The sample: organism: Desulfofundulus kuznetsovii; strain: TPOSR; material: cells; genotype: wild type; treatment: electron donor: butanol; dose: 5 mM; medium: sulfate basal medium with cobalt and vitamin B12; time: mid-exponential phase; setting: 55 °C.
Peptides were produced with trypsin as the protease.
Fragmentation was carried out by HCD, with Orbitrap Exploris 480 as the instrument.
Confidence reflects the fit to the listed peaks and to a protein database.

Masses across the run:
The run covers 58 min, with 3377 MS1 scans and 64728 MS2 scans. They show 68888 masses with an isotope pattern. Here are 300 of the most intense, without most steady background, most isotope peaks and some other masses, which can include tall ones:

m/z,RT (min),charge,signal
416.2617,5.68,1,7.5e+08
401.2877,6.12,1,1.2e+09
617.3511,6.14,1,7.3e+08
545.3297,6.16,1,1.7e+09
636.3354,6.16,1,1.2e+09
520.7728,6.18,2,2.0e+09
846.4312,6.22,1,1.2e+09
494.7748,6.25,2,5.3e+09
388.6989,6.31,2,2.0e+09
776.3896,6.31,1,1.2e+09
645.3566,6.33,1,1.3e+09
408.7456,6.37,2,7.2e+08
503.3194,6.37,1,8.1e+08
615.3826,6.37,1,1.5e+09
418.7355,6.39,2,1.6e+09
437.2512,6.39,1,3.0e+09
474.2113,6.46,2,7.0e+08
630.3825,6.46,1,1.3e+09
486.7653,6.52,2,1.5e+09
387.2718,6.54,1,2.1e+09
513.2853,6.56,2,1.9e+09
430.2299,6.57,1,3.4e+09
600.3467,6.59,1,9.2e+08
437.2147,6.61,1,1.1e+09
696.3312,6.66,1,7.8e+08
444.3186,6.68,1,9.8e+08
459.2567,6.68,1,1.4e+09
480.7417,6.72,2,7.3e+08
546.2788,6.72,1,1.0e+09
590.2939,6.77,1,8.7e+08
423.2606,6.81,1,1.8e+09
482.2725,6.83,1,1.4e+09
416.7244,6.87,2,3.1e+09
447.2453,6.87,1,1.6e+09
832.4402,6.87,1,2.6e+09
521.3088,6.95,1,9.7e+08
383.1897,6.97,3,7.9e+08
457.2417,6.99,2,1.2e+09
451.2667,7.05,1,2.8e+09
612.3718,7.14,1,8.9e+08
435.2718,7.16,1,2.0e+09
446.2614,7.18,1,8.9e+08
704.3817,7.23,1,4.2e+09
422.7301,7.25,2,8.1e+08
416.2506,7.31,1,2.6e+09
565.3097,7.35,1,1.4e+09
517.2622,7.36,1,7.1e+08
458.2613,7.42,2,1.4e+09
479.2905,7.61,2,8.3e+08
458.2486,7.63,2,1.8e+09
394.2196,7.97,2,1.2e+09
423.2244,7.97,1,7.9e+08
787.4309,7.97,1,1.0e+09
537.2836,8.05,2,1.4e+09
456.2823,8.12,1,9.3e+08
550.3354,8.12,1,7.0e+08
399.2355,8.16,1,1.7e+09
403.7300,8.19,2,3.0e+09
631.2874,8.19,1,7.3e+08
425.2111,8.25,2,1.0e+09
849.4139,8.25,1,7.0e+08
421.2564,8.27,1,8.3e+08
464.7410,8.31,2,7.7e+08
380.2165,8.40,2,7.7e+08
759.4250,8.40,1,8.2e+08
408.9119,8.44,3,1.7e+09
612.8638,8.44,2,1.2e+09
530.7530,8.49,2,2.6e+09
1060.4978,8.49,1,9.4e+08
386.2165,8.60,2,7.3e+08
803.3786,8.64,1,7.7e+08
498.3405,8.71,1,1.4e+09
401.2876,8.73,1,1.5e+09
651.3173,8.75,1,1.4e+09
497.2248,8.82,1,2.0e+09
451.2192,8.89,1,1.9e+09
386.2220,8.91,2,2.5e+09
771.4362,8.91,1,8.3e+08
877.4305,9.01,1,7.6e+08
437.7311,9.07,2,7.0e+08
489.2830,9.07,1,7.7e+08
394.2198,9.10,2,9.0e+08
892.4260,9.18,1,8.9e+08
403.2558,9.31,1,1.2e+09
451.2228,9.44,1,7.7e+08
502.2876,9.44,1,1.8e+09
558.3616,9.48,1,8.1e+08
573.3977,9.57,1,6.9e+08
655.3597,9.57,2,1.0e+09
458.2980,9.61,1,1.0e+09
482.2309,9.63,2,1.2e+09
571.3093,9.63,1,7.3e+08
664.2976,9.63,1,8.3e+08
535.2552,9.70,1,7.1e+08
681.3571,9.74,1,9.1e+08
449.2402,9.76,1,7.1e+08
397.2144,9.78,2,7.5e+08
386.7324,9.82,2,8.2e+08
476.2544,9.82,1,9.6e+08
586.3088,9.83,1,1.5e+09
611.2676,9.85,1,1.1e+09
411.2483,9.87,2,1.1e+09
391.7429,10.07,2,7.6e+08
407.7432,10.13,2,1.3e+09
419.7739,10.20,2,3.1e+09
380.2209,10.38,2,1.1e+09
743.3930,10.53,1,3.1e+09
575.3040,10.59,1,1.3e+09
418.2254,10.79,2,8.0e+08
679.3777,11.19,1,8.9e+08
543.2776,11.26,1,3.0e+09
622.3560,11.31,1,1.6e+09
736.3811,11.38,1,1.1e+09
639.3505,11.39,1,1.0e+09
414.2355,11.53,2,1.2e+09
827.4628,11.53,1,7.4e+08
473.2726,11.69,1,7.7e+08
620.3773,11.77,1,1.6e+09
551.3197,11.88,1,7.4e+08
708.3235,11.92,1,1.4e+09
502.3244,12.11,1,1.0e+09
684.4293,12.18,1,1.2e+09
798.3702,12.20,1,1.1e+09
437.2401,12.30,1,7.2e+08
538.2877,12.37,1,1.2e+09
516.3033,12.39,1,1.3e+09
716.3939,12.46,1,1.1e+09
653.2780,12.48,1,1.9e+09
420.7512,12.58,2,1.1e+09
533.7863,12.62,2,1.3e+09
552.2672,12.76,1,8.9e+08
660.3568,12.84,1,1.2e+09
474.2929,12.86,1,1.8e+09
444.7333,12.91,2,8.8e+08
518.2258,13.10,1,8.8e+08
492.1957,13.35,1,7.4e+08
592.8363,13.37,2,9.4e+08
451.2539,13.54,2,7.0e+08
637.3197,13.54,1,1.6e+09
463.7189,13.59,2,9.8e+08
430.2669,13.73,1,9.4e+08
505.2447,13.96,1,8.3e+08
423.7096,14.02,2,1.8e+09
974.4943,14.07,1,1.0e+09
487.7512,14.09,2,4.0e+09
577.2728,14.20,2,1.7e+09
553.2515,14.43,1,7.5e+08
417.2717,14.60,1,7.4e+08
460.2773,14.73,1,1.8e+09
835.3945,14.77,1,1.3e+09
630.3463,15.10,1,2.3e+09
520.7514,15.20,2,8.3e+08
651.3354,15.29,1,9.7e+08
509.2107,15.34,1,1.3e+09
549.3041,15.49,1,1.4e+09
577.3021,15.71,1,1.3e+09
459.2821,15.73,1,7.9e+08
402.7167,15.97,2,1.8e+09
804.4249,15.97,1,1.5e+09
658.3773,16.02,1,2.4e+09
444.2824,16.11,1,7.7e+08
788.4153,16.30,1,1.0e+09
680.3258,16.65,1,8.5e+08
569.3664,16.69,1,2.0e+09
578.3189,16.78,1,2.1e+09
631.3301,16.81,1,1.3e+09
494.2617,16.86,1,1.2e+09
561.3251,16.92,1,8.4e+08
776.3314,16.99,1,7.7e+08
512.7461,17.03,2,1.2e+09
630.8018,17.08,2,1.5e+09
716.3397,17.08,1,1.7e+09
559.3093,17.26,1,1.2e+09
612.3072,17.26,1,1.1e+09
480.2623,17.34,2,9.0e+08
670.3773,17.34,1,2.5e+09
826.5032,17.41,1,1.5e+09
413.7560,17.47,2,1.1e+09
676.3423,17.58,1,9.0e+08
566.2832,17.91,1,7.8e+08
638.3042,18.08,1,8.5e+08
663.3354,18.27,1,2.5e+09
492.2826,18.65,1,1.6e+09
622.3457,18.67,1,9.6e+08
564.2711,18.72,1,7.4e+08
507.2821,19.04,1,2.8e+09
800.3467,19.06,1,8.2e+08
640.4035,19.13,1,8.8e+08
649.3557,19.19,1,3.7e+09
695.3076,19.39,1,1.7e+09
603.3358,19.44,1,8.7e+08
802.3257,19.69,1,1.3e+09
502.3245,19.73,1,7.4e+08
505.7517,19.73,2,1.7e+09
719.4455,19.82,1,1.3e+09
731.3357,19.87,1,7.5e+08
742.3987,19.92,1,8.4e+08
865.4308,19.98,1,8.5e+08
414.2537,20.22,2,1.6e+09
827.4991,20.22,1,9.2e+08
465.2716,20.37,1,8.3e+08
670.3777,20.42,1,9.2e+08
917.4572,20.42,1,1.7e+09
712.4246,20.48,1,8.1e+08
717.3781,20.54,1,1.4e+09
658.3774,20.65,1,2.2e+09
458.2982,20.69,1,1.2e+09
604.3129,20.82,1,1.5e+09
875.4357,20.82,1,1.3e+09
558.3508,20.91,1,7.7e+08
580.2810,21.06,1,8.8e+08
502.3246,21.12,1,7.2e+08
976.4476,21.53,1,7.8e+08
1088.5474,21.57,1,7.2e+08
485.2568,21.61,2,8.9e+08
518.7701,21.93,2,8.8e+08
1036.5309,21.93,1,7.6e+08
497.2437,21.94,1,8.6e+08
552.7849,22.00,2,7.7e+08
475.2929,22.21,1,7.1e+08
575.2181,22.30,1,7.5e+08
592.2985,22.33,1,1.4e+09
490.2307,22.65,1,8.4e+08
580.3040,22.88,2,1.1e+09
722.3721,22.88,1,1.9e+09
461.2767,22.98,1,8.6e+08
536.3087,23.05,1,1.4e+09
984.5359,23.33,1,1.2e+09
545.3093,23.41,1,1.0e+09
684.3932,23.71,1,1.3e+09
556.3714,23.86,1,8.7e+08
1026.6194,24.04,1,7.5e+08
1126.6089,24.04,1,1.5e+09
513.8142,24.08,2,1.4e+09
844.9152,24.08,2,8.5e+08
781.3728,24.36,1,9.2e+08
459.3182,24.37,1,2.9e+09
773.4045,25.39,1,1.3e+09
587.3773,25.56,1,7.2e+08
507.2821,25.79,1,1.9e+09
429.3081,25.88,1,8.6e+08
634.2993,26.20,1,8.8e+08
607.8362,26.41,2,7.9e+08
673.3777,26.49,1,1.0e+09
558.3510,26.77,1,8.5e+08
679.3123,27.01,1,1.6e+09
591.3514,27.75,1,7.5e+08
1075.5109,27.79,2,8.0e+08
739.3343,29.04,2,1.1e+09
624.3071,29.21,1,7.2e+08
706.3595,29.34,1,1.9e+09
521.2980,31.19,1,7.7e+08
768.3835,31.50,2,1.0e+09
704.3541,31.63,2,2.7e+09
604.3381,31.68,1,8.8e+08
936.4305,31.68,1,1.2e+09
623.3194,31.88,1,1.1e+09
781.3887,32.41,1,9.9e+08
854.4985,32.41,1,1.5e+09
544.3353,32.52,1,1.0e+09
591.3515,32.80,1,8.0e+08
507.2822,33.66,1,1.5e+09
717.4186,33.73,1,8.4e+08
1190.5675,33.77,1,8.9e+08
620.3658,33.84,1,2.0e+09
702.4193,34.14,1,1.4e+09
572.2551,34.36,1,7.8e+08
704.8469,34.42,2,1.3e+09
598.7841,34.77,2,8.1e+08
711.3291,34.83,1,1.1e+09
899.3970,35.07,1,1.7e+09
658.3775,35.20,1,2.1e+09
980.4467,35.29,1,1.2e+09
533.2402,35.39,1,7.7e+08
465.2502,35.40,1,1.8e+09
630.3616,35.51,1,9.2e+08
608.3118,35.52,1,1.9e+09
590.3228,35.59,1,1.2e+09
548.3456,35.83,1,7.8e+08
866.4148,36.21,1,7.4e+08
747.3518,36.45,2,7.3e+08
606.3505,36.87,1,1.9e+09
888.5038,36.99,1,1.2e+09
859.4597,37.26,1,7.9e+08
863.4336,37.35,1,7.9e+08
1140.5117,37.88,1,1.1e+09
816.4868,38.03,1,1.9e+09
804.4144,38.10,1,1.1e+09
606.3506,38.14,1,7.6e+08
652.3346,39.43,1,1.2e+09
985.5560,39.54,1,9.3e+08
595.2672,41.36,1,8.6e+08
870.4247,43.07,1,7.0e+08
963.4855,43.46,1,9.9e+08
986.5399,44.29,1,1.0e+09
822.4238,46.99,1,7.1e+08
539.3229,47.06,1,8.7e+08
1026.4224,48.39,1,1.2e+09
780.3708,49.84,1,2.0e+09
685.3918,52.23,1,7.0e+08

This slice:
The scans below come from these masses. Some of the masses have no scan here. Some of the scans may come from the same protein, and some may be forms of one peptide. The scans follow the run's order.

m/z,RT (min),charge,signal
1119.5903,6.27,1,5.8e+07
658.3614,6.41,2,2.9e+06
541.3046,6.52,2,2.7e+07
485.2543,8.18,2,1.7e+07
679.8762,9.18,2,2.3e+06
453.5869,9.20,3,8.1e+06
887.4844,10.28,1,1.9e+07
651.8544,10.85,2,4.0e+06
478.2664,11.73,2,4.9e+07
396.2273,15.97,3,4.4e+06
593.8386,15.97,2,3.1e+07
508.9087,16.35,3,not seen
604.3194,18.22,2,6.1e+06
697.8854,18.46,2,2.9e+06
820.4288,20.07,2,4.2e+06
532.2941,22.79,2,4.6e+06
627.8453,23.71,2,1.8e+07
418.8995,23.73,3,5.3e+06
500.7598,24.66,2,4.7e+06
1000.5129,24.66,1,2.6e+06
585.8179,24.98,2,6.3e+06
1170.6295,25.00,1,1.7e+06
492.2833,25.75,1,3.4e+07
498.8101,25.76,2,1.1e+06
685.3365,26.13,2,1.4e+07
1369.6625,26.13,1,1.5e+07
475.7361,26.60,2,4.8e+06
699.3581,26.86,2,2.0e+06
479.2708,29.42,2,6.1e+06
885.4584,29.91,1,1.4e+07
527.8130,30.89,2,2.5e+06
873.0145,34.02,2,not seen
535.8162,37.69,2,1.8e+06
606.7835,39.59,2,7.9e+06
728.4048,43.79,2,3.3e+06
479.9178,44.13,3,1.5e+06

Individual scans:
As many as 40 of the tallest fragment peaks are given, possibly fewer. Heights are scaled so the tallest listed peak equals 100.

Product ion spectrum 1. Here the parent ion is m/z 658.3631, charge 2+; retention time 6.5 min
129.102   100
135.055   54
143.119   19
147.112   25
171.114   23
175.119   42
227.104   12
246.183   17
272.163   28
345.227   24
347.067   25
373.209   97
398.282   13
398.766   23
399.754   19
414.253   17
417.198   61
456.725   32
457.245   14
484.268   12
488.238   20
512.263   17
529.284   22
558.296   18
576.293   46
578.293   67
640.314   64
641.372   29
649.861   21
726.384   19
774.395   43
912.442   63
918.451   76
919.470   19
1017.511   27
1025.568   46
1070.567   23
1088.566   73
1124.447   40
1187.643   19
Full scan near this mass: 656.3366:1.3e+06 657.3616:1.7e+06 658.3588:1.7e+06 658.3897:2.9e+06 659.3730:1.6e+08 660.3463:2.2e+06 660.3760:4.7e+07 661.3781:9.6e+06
Match: KVAVGSPGSGTEVK, near certain
From: TAXI family TRAP transporter solute-binding subunit (GFC01_12870, A0A6N7IT73, Desulfofundulus thermobenzoicus)
Identified fragments: {"y1-H2O": 129.102, "y10": 918.451, "y12": 1088.566, "y8": 774.395, "y11": 1017.511, "y1": 147.112, "b12": 1070.567, "precursor-NH3^2": 649.861, "y13": 1187.643, "y2": 246.183, "b4": 398.282}

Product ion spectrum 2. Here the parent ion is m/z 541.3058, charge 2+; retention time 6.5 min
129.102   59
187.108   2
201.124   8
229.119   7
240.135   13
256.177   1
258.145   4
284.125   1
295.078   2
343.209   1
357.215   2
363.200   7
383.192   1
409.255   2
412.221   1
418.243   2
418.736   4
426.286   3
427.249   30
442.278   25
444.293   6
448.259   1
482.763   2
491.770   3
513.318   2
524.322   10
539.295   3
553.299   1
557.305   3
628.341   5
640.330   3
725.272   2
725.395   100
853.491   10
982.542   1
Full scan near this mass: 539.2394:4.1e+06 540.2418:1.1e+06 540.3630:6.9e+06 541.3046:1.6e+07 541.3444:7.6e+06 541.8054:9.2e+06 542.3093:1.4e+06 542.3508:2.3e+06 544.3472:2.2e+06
Match: VEKPADVRPA, near certain
From: Acetolactate synthase (SAMN02745218_01039, A0A1M4XCG3, Desulfofundulus australicus)
Identified fragments: {"y7": 725.395, "y8^2": 427.249, "y4": 442.278, "EK-H2O internal": 240.135, "y8": 853.491, "a2": 201.124, "y7^2": 363.200, "b2": 229.119, "y6": 628.341, "EK internal": 258.145, "y8-NH3^2": 418.736, "b6": 640.330, "y5-H2O": 539.295, "y5": 557.305, "y9^2": 491.770, "y8-H2O^2": 418.243, "b3": 357.215, "y9-H2O^2": 482.763, "y2": 187.108, "KPAD internal": 412.221, "PAD internal": 284.125, "y9": 982.542, "VR internal": 256.177, "y3": 343.209, "PADV internal": 383.192}

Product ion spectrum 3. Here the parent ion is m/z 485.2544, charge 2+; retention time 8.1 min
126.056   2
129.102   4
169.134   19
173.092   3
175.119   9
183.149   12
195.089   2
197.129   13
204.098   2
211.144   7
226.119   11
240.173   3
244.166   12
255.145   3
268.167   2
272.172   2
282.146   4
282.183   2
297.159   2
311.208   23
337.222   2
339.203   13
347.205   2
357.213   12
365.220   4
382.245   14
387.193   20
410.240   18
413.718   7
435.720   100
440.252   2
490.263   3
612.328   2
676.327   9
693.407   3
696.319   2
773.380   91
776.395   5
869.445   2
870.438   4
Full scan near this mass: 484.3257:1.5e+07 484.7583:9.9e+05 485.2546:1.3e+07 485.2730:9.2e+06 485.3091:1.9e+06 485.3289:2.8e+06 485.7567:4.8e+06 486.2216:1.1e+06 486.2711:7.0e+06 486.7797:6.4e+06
Match: VPPGESLDR, near certain
From: Acetolactate synthase (SAMN02745218_01039, A0A1M4XCG3, Desulfofundulus australicus)
Identified fragments: {"y8^2": 435.720, "y7": 773.380, "y7^2": 387.193, "a2": 169.134, "b2": 197.129, "y6": 676.327, "y1": 175.119, "y8": 870.438, "y4": 490.263}

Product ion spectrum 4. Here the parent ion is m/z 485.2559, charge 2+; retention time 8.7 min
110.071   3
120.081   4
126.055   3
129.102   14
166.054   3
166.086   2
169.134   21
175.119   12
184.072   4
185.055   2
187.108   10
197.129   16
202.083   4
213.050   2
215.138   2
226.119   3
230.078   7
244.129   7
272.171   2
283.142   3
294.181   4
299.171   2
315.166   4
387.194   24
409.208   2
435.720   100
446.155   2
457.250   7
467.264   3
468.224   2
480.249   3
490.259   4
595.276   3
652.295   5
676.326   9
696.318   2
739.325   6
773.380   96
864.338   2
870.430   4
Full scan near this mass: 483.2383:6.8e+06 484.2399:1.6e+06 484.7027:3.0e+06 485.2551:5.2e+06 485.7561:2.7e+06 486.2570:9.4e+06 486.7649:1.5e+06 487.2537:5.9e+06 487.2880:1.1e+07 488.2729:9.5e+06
Same precursor as scan 3. Shared peaks include scan 3's b2, y1, y4, y6, y7, y7^2, y8 and y8^2.
Match: VPPGESLDR, near certain
From: Acetolactate synthase (SAMN02745218_01039, A0A1M4XCG3, Desulfofundulus australicus)
Identified fragments: {"y8^2": 435.720, "y7": 773.380, "y7^2": 387.194, "a2": 169.134, "b2": 197.129, "y1": 175.119, "y6": 676.326, "y8": 870.430, "b3": 294.181, "y4": 490.259, "b5": 480.249}

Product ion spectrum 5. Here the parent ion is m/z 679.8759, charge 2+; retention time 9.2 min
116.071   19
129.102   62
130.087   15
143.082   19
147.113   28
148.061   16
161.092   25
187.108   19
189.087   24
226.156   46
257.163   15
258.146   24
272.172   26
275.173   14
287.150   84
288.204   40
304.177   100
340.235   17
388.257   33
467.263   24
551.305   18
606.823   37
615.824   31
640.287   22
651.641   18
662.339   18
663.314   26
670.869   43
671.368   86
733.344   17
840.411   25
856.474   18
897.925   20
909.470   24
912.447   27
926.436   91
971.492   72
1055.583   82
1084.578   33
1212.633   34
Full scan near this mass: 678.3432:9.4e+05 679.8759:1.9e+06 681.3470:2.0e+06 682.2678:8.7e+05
Match: FRPPTEKDLQK, near certain
From: Glycosyltransferase involved in cell wall bisynthesis (SAMN02745219_02886, A0A1M6KH69, Desulfofundulus thermosubterraneus)
Identified fragments: {"b2": 304.177, "precursor-NH3^2": 671.368, "b2-NH3": 287.150, "y9": 1055.583, "b8": 971.492, "y1-H2O": 129.102, "precursor-H2O^2": 670.869, "b10^2": 606.823, "b10": 1212.633, "y3": 388.257, "b9": 1084.578, "y1": 147.113, "y2-NH3": 258.146, "b7": 856.474, "y1-NH3": 130.087, "y2-H2O": 257.163, "y2": 275.173}

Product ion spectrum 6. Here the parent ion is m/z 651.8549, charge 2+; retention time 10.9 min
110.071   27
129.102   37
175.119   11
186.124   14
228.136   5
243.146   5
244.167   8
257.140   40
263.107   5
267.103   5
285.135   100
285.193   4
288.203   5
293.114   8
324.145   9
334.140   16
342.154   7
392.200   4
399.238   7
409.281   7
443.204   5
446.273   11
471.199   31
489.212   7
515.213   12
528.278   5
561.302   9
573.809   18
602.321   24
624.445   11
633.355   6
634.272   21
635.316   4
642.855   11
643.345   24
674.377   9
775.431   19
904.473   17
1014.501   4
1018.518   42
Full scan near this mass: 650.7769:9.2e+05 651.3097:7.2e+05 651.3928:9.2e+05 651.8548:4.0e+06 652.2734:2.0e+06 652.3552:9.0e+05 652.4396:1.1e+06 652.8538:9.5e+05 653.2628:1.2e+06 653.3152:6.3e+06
Match: VGKNETLDSALR, near certain
From: Small ribosomal subunit protein bS21 (rpsU, A0A1M6AAJ8, Desulfofundulus thermosubterraneus)
Identified fragments: {"y9": 1018.518, "a2": 129.102, "precursor-NH3^2": 643.345, "y11^2": 602.321, "y7": 775.431, "y10^2": 573.809, "y8": 904.473, "GK internal": 186.124, "y4": 446.273, "precursor-H2O^2": 642.855, "y1": 175.119, "y5": 561.302, "y6": 674.377, "b4": 399.238, "b5": 528.278, "KN internal": 243.146, "y2": 288.203, "b3": 285.193}

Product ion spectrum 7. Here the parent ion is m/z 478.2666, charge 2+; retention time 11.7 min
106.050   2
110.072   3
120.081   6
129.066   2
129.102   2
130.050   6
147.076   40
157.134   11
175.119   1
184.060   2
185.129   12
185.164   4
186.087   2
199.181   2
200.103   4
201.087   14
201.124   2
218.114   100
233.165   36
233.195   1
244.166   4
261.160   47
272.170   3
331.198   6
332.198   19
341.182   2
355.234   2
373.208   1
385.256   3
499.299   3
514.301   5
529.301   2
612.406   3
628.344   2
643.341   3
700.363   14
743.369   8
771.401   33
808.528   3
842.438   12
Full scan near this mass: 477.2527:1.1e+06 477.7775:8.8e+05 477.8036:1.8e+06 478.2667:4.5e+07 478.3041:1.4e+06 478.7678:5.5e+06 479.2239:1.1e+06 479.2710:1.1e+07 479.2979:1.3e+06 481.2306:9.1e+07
Match: LAAGEELPR, near certain
From: Mg-protoporphyrin IX chelatase (SAMN02745219_01188, A0A1M6EGB9, Desulfofundulus thermosubterraneus)
Identified fragments: {"y7": 771.401, "y6": 700.363, "b2": 185.129, "y8": 842.438, "a2": 157.134, "y4": 514.301, "AAG internal": 200.103, "y5": 643.341, "y2": 272.170, "y3": 385.256, "y1": 175.119}

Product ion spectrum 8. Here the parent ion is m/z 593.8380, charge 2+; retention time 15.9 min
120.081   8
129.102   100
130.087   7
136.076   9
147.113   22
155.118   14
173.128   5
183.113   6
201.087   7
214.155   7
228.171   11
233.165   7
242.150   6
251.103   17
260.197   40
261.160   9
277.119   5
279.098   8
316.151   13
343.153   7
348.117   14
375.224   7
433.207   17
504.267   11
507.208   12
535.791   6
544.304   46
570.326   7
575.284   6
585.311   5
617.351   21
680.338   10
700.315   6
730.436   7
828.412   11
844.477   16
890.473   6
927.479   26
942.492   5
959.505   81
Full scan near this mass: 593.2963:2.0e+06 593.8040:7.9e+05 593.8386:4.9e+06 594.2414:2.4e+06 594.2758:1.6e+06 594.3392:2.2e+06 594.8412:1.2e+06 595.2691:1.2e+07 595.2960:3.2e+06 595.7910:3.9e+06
Match: VKDNIIEDIK, near certain
From: Nitrogen fixation protein NifU (SAMN02745219_02286, A0A1M6IDA3, Desulfofundulus thermosubterraneus)
Identified fragments: {"y1-H2O": 129.102, "y8": 959.505, "y9^2": 544.304, "y2": 260.197, "b8": 927.479, "y1": 147.113, "y5": 617.351, "y7": 844.477, "y4": 504.267, "b2": 228.171, "y3": 375.224, "y6": 730.436, "y1-NH3": 130.087, "b5": 570.326, "y9-NH3^2": 535.791}

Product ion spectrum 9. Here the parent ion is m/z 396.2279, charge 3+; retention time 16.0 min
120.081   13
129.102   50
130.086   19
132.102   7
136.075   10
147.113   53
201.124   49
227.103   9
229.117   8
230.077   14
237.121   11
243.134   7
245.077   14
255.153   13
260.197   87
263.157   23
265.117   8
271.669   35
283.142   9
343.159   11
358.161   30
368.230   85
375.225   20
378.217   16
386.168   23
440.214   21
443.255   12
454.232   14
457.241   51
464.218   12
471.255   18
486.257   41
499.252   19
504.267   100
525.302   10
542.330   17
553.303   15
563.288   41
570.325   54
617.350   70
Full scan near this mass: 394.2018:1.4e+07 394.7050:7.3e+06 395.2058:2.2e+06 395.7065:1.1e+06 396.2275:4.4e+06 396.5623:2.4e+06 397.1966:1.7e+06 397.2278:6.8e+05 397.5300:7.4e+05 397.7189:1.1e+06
The same neutral mass as scan 8, at another charge and at about the same time. The peaks in common include scan 8's b5, y1, y2, y3, y4 and y5.
Match: VKDNIIEDIK, near certain
From: Nitrogen fixation protein NifU (SAMN02745219_02286, A0A1M6IDA3, Desulfofundulus thermosubterraneus)
Identified fragments: {"y4": 504.267, "y2": 260.197, "y5": 617.350, "b5": 570.325, "y1": 147.113, "b4": 457.241, "y1-H2O": 129.102, "DI-CO internal": 201.124, "y4-H2O": 486.257, "IED internal": 358.161, "b4-NH3": 440.214, "y3": 375.225, "y1-NH3": 130.086, "y8-H2O^2": 471.255, "a5": 542.330, "b5-NH3": 553.303, "ED internal": 245.077, "DN internal": 230.077, "DNI internal": 343.159, "DI internal": 229.117, "IE internal": 243.134}

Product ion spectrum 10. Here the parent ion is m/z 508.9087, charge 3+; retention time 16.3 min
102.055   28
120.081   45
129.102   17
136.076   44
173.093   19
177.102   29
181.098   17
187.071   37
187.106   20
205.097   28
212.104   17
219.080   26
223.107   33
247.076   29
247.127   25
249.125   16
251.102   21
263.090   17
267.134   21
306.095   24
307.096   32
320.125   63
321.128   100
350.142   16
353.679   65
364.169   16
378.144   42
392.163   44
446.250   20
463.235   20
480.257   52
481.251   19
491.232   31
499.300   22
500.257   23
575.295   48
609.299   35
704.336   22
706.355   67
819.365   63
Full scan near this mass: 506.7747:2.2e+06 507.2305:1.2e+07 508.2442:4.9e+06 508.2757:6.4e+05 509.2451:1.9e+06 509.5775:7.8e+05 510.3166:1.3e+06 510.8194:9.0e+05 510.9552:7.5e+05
Match: RAAFEEDPEGFTR, near certain
From: Mg-protoporphyrin IX chelatase (SAMN02745219_01188, A0A1M6EGB9, Desulfofundulus thermosubterraneus)
Identified fragments: {"y6": 706.355, "y6^2": 353.679, "b7": 819.365, "y4": 480.257, "b5": 575.295, "Imm-F": 120.081, "y5": 609.299, "Imm-E": 102.055, "b6": 704.336, "y4-NH3": 463.235, "b4": 446.250}

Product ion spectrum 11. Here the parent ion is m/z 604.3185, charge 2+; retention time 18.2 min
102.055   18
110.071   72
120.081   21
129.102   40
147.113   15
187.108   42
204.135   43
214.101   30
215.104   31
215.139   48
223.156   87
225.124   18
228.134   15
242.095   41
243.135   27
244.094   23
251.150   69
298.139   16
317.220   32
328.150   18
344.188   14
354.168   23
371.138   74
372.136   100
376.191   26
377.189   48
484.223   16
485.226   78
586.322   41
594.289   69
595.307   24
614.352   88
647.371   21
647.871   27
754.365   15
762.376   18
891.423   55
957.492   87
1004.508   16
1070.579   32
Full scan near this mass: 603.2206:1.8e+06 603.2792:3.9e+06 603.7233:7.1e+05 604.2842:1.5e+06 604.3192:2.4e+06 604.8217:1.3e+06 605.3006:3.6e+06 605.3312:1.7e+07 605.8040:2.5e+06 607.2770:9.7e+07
Match: HIDIDPAEIGK, near certain
From: Acetolactate synthase (SAMN02745218_01039, A0A1M4XCG3, Desulfofundulus australicus)
Identified fragments: {"y6": 614.352, "y9": 957.492, "a2": 223.156, "Imm-H": 110.071, "b5": 594.289, "b2": 251.150, "b8": 891.423, "EI-CO internal": 215.139, "y2": 204.135, "y2-NH3": 187.108, "y1-H2O": 129.102, "y10": 1070.579, "y3": 317.220, "EI internal": 243.135, "EI-H2O internal": 225.124, "Imm-E": 102.055, "b7": 762.376, "PAE internal": 298.139, "b9": 1004.508, "y1": 147.113}

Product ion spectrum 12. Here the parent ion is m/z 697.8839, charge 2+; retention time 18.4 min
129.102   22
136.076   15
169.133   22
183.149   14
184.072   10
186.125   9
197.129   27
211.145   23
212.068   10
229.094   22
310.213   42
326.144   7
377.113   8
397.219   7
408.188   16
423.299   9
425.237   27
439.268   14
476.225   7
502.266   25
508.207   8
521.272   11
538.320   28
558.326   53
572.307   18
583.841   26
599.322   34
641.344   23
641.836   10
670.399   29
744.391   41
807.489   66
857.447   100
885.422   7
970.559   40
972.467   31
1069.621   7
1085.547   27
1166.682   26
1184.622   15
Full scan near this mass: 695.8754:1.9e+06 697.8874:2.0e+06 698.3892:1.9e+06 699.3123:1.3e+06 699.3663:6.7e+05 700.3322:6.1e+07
Match: LPVLDPSTPQEAK, near certain
From: Indolepyruvate oxidoreductase subunit IorA (SAMN02745219_00227, A0A1M6APK7, Desulfofundulus thermosubterraneus)
Identified fragments: {"y8": 857.447, "b3": 310.213, "y9": 972.467, "b5": 538.320, "y10": 1085.547, "b2": 211.145, "y12^2": 641.344, "y1-H2O": 129.102, "y5": 572.307, "y11": 1184.622, "a2": 183.149, "b4": 423.299}

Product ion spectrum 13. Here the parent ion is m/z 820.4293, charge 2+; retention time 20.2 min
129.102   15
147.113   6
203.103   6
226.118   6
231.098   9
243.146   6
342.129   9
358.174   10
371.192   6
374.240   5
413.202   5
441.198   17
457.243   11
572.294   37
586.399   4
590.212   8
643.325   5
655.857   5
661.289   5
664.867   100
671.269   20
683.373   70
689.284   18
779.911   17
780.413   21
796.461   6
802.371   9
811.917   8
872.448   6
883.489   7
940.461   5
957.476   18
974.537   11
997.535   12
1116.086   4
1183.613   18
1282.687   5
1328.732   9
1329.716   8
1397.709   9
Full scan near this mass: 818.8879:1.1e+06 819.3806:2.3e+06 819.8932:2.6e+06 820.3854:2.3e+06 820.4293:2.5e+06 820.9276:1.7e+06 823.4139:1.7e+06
Match: NKDVWNSLPPDVQK, near certain
From: TRAP-type C4-dicarboxylate transport system, substrate-binding protein (SAMN02745219_00230, A0A1M6APT6, Desulfofundulus thermosubterraneus)
Identified fragments: {"y6": 683.373, "y10": 1183.613, "b8": 957.476, "y1-H2O": 129.102, "y9": 997.535, "b4": 457.243, "b3": 358.174, "y12": 1397.709, "precursor-NH3^2": 811.917, "y8": 883.489, "b2": 243.146, "y7": 796.461, "b2-NH3": 226.118, "y1": 147.113, "y11": 1282.687, "b8-NH3": 940.461, "b5": 643.325, "y3": 374.240}

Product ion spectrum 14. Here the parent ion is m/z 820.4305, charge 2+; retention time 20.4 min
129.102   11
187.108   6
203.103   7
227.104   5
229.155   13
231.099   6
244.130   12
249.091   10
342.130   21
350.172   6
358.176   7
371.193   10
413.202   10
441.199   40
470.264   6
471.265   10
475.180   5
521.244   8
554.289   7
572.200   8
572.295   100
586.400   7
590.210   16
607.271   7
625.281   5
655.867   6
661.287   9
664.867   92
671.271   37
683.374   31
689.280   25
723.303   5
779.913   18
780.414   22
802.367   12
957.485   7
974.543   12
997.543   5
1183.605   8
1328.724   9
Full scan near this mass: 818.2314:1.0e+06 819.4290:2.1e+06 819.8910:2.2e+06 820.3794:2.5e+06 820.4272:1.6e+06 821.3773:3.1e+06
Match: NKDVWNSLPPDVQK, toss-up
From: TRAP-type C4-dicarboxylate transport system, substrate-binding protein (SAMN02745219_00230, A0A1M6APT6, Desulfofundulus thermosubterraneus), if the peptide is right
Identified fragments: {"y6": 683.374, "y1-H2O": 129.102, "y4-H2O": 471.265, "y10": 1183.605, "b3": 358.176, "b8": 957.485, "y9": 997.543}

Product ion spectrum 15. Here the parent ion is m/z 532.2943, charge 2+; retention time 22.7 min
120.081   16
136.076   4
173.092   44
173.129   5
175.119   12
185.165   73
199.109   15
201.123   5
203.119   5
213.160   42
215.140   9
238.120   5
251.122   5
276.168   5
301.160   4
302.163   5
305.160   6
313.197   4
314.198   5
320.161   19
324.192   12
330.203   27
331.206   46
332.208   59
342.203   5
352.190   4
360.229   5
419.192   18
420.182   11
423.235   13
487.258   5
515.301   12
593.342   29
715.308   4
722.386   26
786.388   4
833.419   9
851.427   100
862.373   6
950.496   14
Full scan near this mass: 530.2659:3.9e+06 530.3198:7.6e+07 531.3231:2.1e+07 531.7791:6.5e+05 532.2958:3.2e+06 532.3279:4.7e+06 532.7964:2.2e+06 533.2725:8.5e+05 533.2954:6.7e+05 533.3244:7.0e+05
Match: LVEEGLFTR, near certain
From: Aspartate ammonia-lyase (SAMN02745219_01262, A0A1M6ENG9, Desulfofundulus thermosubterraneus)
Identified fragments: {"y7": 851.427, "a2": 185.165, "b2": 213.160, "y5": 593.342, "y6": 722.386, "Imm-F": 120.081, "y8": 950.496, "y3": 423.235, "b3-H2O": 324.192, "y1": 175.119, "y7-H2O": 833.419, "y2": 276.168, "b3": 342.203}

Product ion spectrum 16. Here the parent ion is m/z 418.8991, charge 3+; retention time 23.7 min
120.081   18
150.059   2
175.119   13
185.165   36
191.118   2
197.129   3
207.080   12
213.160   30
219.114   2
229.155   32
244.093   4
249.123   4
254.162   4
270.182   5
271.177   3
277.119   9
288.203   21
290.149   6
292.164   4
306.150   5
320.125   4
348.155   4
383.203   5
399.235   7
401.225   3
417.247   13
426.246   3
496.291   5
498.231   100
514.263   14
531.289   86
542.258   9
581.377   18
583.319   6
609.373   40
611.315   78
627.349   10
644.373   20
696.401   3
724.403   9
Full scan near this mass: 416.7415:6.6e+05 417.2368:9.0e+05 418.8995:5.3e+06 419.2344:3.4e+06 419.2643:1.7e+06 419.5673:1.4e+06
Match: RPEDILNEIR, near certain
From: tRNA-2-methylthio-N(6)-dimethylallyladenosine synthase (miaB, A0A1M6BN26, Desulfofundulus thermosubterraneus)
Identified fragments: {"b4": 498.231, "y4": 531.289, "b5": 611.315, "y2": 288.203, "y5": 644.373, "y4-NH3": 514.263, "y3": 417.247, "y1": 175.119, "y5-NH3": 627.349, "b6": 724.403, "y3-H2O": 399.235, "a5": 583.319, "b3": 383.203, "b2": 254.162, "NE internal": 244.093, "a6": 696.401, "y2-NH3": 271.177}

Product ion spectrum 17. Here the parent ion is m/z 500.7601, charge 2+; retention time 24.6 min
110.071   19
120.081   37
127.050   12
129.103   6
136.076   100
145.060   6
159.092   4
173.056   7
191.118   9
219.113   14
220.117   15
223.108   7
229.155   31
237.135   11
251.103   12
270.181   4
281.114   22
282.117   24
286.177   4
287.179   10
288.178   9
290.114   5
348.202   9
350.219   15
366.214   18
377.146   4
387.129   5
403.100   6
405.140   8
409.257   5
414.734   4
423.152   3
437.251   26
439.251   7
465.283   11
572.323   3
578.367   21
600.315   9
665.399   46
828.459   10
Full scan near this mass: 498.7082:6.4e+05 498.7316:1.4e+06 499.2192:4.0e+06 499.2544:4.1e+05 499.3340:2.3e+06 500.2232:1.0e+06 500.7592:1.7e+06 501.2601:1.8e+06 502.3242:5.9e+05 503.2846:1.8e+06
Match: GDYSLVHPL, near certain
From: Aspartate ammonia-lyase (SAMN02745219_01262, A0A1M6ENG9, Desulfofundulus thermosubterraneus)
Identified fragments: {"Imm-Y": 136.076, "y6": 665.399, "y2": 229.155, "SLVH internal": 437.251, "y5": 578.367, "Imm-H": 110.071, "y3": 366.214, "LVH internal": 350.219, "YS internal": 251.103, "VH internal": 237.135, "y4": 465.283, "y7": 828.459, "y3-H2O": 348.202, "b4-H2O": 405.140, "YS-CO internal": 223.108, "b2": 173.056, "a2": 145.060, "y7^2": 414.734, "b4": 423.152}

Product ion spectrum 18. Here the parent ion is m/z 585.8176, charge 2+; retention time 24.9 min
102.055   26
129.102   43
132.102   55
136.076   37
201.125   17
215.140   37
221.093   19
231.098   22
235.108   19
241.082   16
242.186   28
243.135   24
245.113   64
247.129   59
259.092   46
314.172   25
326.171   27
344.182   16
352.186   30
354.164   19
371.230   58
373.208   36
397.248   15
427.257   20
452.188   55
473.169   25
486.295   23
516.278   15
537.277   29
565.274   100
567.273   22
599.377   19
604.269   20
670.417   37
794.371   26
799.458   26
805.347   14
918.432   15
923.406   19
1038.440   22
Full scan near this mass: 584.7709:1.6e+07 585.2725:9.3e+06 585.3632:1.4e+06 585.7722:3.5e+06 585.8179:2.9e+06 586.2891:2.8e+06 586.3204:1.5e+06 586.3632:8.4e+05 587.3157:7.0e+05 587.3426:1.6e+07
Match: EEIEAILKPE, near certain
From: Aspartate ammonia-lyase (SAMN02745219_01262, A0A1M6ENG9, Desulfofundulus thermosubterraneus)
Identified fragments: {"y2": 245.113, "b2": 259.092, "y6": 670.417, "y3": 373.208, "a1": 102.055, "y7": 799.458, "IEA internal": 314.172, "y4": 486.295, "a2": 231.098, "IEAI internal": 427.257, "b3-H2O": 354.164, "y5": 599.377, "b2-H2O": 241.082, "a3": 344.182}

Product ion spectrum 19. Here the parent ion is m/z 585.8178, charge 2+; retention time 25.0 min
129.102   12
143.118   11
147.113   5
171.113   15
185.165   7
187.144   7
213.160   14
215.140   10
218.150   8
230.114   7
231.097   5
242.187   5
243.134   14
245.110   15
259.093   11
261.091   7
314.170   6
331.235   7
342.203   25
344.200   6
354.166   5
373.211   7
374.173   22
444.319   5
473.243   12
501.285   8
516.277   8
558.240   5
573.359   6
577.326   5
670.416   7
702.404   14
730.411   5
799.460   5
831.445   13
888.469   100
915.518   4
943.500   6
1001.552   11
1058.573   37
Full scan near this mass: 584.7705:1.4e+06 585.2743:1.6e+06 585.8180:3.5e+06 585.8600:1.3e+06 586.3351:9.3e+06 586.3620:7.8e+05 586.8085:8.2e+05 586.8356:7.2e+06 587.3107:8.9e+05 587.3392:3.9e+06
The same precursor as scan 18 and at about the same time. Recurring here: scan 18's b2, y2, y3, y6 and y7.
Match: EEIEAILKPE, very likely
From: Aspartate ammonia-lyase (SAMN02745219_01262, A0A1M6ENG9, Desulfofundulus thermosubterraneus)
Identified fragments: {"y2": 245.110, "b2": 259.093, "y6": 670.416, "y3": 373.211, "a2": 231.097, "b3-H2O": 354.166, "y7": 799.460}

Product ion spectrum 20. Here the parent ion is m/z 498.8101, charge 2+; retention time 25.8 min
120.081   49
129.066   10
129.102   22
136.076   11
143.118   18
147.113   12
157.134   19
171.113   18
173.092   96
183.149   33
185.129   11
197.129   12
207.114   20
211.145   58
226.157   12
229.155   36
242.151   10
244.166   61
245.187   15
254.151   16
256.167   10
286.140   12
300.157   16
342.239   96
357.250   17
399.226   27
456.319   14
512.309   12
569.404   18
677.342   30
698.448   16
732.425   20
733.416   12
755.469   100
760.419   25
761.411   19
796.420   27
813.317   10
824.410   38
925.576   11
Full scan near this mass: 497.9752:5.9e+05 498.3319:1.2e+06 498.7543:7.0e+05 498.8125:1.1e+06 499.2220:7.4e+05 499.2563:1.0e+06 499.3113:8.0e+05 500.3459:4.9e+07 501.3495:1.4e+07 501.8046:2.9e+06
Match: AGLGEIVLPK, near certain
From: Aspartate ammonia-lyase (SAMN02745219_01262, A0A1M6ENG9, Desulfofundulus thermosubterraneus)
Identified fragments: {"y7": 755.469, "y2": 244.166, "GEIV internal": 399.226, "y1-H2O": 129.102, "y5": 569.404, "y3": 357.250, "y6": 698.448, "LGE internal": 300.157, "y4": 456.319, "y2-H2O": 226.157, "y1": 147.113, "y9": 925.576, "b2": 129.066, "b3": 242.151}

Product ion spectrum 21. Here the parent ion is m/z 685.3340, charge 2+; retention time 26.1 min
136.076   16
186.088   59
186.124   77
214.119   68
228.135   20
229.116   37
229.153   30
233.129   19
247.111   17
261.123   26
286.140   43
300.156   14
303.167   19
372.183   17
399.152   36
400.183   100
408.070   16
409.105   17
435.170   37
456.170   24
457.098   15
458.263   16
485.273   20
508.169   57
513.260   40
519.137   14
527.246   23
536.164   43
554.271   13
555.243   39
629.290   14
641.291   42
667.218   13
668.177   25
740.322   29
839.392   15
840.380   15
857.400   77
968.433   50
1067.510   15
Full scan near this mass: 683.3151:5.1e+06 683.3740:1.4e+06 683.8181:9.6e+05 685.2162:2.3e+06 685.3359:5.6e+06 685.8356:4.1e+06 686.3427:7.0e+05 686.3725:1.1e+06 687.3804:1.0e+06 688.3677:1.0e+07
Match: NVGEIPDADGVGQV, very likely
From: Nitrogen fixation protein NifU (SAMN02745219_02286, A0A1M6IDA3, Desulfofundulus thermosubterraneus)
Identified fragments: {"b4": 400.183, "a2": 186.124, "y9": 857.400, "b2": 214.119, "GQ internal": 186.088, "b10": 968.433, "y3-NH3": 286.140, "PDADGV internal": 555.243, "y2-NH3": 229.116, "PDAD internal": 399.152, "PDADG internal": 456.170, "y2-H2O": 228.135, "y3": 303.167, "y9-H2O": 839.392, "y9-NH3": 840.380, "b11": 1067.510, "GEI internal": 300.156}

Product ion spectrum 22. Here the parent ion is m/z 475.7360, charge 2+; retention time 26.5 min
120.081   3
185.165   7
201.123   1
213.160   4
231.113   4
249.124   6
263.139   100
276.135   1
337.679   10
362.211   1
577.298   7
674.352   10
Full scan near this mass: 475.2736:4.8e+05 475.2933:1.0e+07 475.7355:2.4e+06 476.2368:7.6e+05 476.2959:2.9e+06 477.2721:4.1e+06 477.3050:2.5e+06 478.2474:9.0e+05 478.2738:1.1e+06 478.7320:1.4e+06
Match: EFPPDAFK, likely
From: TRAP-type C4-dicarboxylate transport system, substrate-binding protein (SAMN02745219_00230, A0A1M6APT6, Desulfofundulus thermosubterraneus), if the peptide is right
Identified fragments: {"y6^2": 337.679, "y6": 674.352, "y5": 577.298, "a2": 249.124, "Imm-F": 120.081}

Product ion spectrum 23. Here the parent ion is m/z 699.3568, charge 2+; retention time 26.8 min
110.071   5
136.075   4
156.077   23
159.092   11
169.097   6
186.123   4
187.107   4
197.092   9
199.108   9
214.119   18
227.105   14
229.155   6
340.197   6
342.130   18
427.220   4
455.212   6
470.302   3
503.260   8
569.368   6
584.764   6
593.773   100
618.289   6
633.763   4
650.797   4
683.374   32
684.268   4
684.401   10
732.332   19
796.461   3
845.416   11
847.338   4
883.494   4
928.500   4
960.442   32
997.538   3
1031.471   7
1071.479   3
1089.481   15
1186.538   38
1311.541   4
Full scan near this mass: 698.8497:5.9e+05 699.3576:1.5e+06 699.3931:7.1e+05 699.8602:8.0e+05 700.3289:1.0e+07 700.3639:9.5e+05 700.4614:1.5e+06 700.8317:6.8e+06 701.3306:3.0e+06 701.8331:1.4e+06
Compared with scan 13, the neutral mass is about 242.14 Da lighter. Shared peaks include scan 13's y6, y7, y8 and y9.
Match: DVWNSLPPDVQK, very likely
From: TRAP-type C4-dicarboxylate transport system, substrate-binding protein (SAMN02745219_00230, A0A1M6APT6, Desulfofundulus thermosubterraneus)
Identified fragments: {"y6": 683.374, "Imm-W": 159.092, "b2-H2O": 197.092, "a2": 187.107, "y8": 883.494, "y9": 997.538, "y7": 796.461}

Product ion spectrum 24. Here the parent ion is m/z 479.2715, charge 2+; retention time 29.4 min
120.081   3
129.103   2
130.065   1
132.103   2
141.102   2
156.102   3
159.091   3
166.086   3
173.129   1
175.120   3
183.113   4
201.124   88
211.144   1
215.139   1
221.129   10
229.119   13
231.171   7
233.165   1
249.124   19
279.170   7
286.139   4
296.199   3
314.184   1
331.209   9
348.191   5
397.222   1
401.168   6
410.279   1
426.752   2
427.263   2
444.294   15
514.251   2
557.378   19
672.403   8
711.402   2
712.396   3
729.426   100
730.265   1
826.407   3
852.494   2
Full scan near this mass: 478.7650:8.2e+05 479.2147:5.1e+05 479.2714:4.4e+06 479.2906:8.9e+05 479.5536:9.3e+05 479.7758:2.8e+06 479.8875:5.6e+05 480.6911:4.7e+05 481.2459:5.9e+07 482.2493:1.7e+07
Match: DIGDIIGVR, near certain
From: Lysine--tRNA ligase (lysS, A0A1M6JXT7, Desulfofundulus thermosubterraneus)
Identified fragments: {"y7": 729.426, "a2": 201.124, "y5": 557.378, "y4": 444.294, "b2": 229.119, "y3": 331.209, "y6": 672.403, "b4": 401.168, "b3": 286.139, "y1": 175.120, "y7-NH3": 712.396, "y4-NH3": 427.263, "b5": 514.251, "y3-NH3": 314.184}

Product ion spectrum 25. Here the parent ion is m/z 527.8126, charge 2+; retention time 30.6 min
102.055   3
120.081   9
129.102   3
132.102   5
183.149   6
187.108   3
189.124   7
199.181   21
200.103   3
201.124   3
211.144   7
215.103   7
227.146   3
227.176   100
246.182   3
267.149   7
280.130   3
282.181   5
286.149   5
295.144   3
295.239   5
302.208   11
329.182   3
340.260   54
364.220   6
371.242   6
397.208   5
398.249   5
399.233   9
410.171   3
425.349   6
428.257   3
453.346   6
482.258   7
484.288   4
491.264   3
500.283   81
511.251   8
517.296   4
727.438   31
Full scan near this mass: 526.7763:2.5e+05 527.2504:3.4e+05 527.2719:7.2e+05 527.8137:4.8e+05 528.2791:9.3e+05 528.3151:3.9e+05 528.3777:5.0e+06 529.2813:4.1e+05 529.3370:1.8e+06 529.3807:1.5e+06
Match: VDIPLVGDVK, very likely
From: Acetolactate synthase (SAMN02745218_01039, A0A1M4XCG3, Desulfofundulus australicus)
Identified fragments: {"y7": 727.438, "b2": 215.103, "y7^2": 364.220, "y5": 517.296, "y2": 246.182, "a2": 187.108, "y1-H2O": 129.102}

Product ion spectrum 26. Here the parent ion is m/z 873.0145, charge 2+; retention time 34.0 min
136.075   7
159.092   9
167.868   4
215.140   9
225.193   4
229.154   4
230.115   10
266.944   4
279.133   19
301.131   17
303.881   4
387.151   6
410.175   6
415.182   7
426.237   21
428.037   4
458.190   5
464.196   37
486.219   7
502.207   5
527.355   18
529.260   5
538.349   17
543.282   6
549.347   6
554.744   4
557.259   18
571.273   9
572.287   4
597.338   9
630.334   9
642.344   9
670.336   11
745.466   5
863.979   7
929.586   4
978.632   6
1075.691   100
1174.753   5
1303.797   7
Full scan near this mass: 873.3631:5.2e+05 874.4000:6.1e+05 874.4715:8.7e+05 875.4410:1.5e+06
Match: IAAGEEVPPLAGIPVAIK, very likely
From: Glutamyl-tRNA(Gln) amidotransferase subunit A (gatA, A0A1M6ITT8, Desulfofundulus thermosubterraneus)
Identified fragments: {"y11": 1075.691, "y5": 527.355, "y11^2": 538.349, "b7": 670.336, "b6": 571.273, "a7": 642.344, "GEEV internal": 415.182, "y13": 1303.797, "AGEE internal": 387.151, "y10": 978.632, "y12": 1174.753}

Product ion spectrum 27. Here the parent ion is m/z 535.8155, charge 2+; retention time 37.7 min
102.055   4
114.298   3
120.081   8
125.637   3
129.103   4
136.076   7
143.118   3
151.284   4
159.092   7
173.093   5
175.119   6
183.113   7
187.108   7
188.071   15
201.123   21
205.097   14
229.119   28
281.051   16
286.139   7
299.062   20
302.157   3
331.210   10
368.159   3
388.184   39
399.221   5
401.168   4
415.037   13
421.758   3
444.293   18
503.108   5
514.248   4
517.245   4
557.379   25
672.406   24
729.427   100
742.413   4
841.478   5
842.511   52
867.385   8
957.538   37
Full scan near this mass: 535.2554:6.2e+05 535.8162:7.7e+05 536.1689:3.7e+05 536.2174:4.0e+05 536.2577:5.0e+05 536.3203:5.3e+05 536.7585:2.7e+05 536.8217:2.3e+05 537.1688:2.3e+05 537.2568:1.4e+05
Against scan 24, this peptide measures about 113.09 Da heavier. Shared peaks include that scan's y1, y3, y4, y5, y6 and y7. Shifted by that mass: that scan's b3 to 399.221 (b4 here), b4 to 514.248 (b5 here).
Match: LDIGDIIGVR, near certain
From: Lysine--tRNA ligase (lysS, A0A1M6JXT7, Desulfofundulus thermosubterraneus)
Identified fragments: {"y7": 729.427, "y8": 842.511, "y9": 957.538, "b2": 229.119, "y5": 557.379, "y6": 672.406, "a2": 201.123, "y4": 444.293, "y3": 331.210, "DIG internal": 286.139, "y1": 175.119, "b4": 399.221, "b5": 514.248, "DIGD internal": 401.168, "y8^2": 421.758}

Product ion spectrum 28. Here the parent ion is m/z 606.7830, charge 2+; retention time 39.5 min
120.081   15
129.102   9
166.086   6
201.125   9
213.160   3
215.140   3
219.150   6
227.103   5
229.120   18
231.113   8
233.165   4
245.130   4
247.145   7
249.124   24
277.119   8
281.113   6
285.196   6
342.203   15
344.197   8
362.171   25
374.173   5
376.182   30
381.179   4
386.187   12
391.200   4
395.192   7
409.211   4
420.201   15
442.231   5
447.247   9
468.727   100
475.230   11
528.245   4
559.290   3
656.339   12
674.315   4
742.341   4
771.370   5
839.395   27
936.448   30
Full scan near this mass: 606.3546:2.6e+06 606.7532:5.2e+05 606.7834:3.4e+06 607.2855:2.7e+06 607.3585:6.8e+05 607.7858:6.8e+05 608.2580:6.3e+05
Match: EFPPDAFKDF, near certain
From: TRAP-type C4-dicarboxylate transport system, substrate-binding protein (SAMN02745219_00230, A0A1M6APT6, Desulfofundulus thermosubterraneus)
Identified fragments: {"y8^2": 468.727, "y8": 936.448, "y7": 839.395, "a2": 249.124, "y7^2": 420.201, "Imm-F": 120.081, "PPDAFK internal": 656.339, "b2": 277.119, "y1": 166.086, "y2": 281.113, "b3": 374.173, "PDAFKD internal": 674.315, "y3": 409.211, "PPDAF internal": 528.245, "PPDA internal": 381.179, "y6": 742.341, "y3-H2O": 391.200, "FP internal": 245.130, "PDAFK internal": 559.290}

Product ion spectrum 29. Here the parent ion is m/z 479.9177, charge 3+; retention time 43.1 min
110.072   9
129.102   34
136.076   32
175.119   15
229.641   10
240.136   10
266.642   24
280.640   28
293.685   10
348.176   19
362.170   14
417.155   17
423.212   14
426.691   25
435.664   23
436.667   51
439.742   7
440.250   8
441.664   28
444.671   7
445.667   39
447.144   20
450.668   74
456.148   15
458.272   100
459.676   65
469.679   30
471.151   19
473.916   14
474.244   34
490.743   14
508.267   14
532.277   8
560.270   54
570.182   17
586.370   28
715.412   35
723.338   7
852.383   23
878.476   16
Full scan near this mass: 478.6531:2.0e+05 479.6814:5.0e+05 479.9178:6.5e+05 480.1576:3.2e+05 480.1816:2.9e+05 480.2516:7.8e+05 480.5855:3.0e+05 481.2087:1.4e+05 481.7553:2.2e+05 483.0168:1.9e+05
Match: RHEHYEKPSVR, near certain
From: Small ribosomal subunit protein bS21 (rpsU, A0A1M6AAJ8, Desulfofundulus thermosubterraneus)
Identified fragments: {"y4": 458.272, "b4": 560.270, "y6": 715.412, "precursor-NH3^3": 474.244, "Imm-Y": 136.076, "b4^2": 280.640, "y5": 586.370, "b6^2": 426.691, "b6": 852.383, "y7": 878.476, "y1": 175.119, "precursor-H2O^3": 473.916, "b5^2": 362.170, "b7^2": 490.743, "b3": 423.212, "y8^2": 508.267, "y4^2": 229.641, "y5^2": 293.685, "Imm-H": 110.072, "a4": 532.277, "b5": 723.338, "y7^2": 439.742}

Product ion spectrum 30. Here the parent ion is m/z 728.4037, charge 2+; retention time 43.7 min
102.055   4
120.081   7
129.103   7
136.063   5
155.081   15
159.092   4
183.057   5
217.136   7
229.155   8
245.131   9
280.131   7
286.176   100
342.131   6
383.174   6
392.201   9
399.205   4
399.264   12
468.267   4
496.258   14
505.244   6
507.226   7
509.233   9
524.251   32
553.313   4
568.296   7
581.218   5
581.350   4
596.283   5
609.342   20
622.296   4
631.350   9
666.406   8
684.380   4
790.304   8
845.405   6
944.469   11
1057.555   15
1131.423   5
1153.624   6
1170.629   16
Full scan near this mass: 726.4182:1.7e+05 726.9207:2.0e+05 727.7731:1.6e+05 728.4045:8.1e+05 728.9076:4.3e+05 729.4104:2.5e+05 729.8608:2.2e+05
Match: FDKNPGWVILPGL, very likely
From: Indolepyruvate oxidoreductase subunit IorA (SAMN02745219_00227, A0A1M6APK7, Desulfofundulus thermosubterraneus)
Identified fragments: {"y3": 286.176, "b10": 1170.629, "PG internal": 155.081, "b9": 1057.555, "y4": 399.264, "b8": 944.469, "PGWVIL internal": 666.406, "Imm-F": 120.081, "b7": 845.405, "b10-NH3": 1153.624, "b4": 505.244, "Imm-W": 159.092}

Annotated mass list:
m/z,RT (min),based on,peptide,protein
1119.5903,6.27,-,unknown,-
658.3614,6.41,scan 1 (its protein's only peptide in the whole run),KVAVGSPGSGTEVK,TAXI family TRAP transporter solute-binding subunit (A0A6N7IT73) (rests on one peptide)
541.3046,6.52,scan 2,VEKPADVRPA,Acetolactate synthase (A0A1M4XCG3)
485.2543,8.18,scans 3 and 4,VPPGESLDR,Acetolactate synthase (A0A1M4XCG3)
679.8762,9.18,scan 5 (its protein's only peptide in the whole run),FRPPTEKDLQK,Glycosyltransferase involved in cell wall bisynthesis (A0A1M6KH69) (rests on one peptide)
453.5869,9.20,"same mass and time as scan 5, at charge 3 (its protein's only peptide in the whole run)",FRPPTEKDLQK,Glycosyltransferase involved in cell wall bisynthesis (A0A1M6KH69) (rests on one peptide)
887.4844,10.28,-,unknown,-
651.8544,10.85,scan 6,VGKNETLDSALR,rpsU
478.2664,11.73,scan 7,LAAGEELPR,Mg-protoporphyrin IX chelatase (A0A1M6EGB9)
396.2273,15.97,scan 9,VKDNIIEDIK,Nitrogen fixation protein NifU (A0A1M6IDA3)
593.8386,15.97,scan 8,VKDNIIEDIK,Nitrogen fixation protein NifU (A0A1M6IDA3)
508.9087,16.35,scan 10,RAAFEEDPEGFTR,Mg-protoporphyrin IX chelatase (A0A1M6EGB9)
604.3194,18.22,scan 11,HIDIDPAEIGK,Acetolactate synthase (A0A1M4XCG3)
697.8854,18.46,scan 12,LPVLDPSTPQEAK,Indolepyruvate oxidoreductase subunit IorA (A0A1M6APK7)
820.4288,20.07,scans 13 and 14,NKDVWNSLPPDVQK,"TRAP-type C4-dicarboxylate transport system, substrate-binding protein (A0A1M6APT6)"
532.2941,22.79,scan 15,LVEEGLFTR,Aspartate ammonia-lyase (A0A1M6ENG9)
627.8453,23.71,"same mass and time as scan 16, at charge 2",RPEDILNEIR,miaB
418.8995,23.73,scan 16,RPEDILNEIR,miaB
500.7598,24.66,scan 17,GDYSLVHPL,Aspartate ammonia-lyase (A0A1M6ENG9)
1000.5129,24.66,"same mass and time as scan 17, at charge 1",GDYSLVHPL,Aspartate ammonia-lyase (A0A1M6ENG9)
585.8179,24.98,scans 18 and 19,EEIEAILKPE,Aspartate ammonia-lyase (A0A1M6ENG9)
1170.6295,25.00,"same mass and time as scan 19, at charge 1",EEIEAILKPE,Aspartate ammonia-lyase (A0A1M6ENG9)
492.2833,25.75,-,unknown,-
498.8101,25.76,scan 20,AGLGEIVLPK,Aspartate ammonia-lyase (A0A1M6ENG9)
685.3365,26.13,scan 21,NVGEIPDADGVGQV,Nitrogen fixation protein NifU (A0A1M6IDA3)
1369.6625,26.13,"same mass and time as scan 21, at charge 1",NVGEIPDADGVGQV,Nitrogen fixation protein NifU (A0A1M6IDA3)
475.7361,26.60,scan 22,EFPPDAFK (uncertain),"TRAP-type C4-dicarboxylate transport system, substrate-binding protein (A0A1M6APT6), if the peptide is right"
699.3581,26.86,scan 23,DVWNSLPPDVQK,"TRAP-type C4-dicarboxylate transport system, substrate-binding protein (A0A1M6APT6)"
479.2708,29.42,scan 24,DIGDIIGVR,lysS
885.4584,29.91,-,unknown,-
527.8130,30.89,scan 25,VDIPLVGDVK,Acetolactate synthase (A0A1M4XCG3)
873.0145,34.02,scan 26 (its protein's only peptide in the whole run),IAAGEEVPPLAGIPVAIK,gatA (rests on one peptide)
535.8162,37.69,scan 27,LDIGDIIGVR,lysS
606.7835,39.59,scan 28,EFPPDAFKDF,"TRAP-type C4-dicarboxylate transport system, substrate-binding protein (A0A1M6APT6)"
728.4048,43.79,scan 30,FDKNPGWVILPGL,Indolepyruvate oxidoreductase subunit IorA (A0A1M6APK7)
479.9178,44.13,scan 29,RHEHYEKPSVR,rpsU

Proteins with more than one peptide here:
- Scans 2, 3, 4, 11 and 25: 4 peptides of Acetolactate synthase (SAMN02745218_01039, A0A1M4XCG3, Desulfofundulus australicus). These scans cover residues 298-308, 312-321, 505-514 and 541-549 of its 552 residues.
- Scans 6 and 29: 2 peptides of Small ribosomal subunit protein bS21 (rpsU, A0A1M6AAJ8, Desulfofundulus thermosubterraneus). These scans cover residues 28-39 and 56-66 of its 80 residues.
- Scans 7 and 10: 2 peptides of Mg-protoporphyrin IX chelatase (SAMN02745219_01188, A0A1M6EGB9, Desulfofundulus thermosubterraneus). These scans cover residues 82-90 and 222-234 of its 355 residues.
- Scans 8, 9 and 21: 2 peptides of Nitrogen fixation protein NifU (SAMN02745219_02286, A0A1M6IDA3, Desulfofundulus thermosubterraneus). These scans cover residues 15-28 and 43-52 of its 125 residues.
- Scans 12 and 30: 2 peptides of Indolepyruvate oxidoreductase subunit IorA (SAMN02745219_00227, A0A1M6APK7, Desulfofundulus thermosubterraneus). These scans cover residues 132-144 and 190-202 of its 606 residues.
- Scans 13, 23 and 28: 3 peptides of TRAP-type C4-dicarboxylate transport system, substrate-binding protein (SAMN02745219_00230, A0A1M6APT6, Desulfofundulus thermosubterraneus). These scans cover residues 143-152 and 253-266 of its 352 residues. Scans 14 and 22 may belong here too.
- Scans 15, 17, 18, 19 and 20: 4 peptides of Aspartate ammonia-lyase (SAMN02745219_01262, A0A1M6ENG9, Desulfofundulus thermosubterraneus). These scans cover residues 133-141, 313-322 and 448-466 of its 490 residues.
- Scans 24 and 27: 2 peptides of Lysine--tRNA ligase (lysS, A0A1M6JXT7, Desulfofundulus thermosubterraneus). These scans cover residues 108-117 of its 497 residues.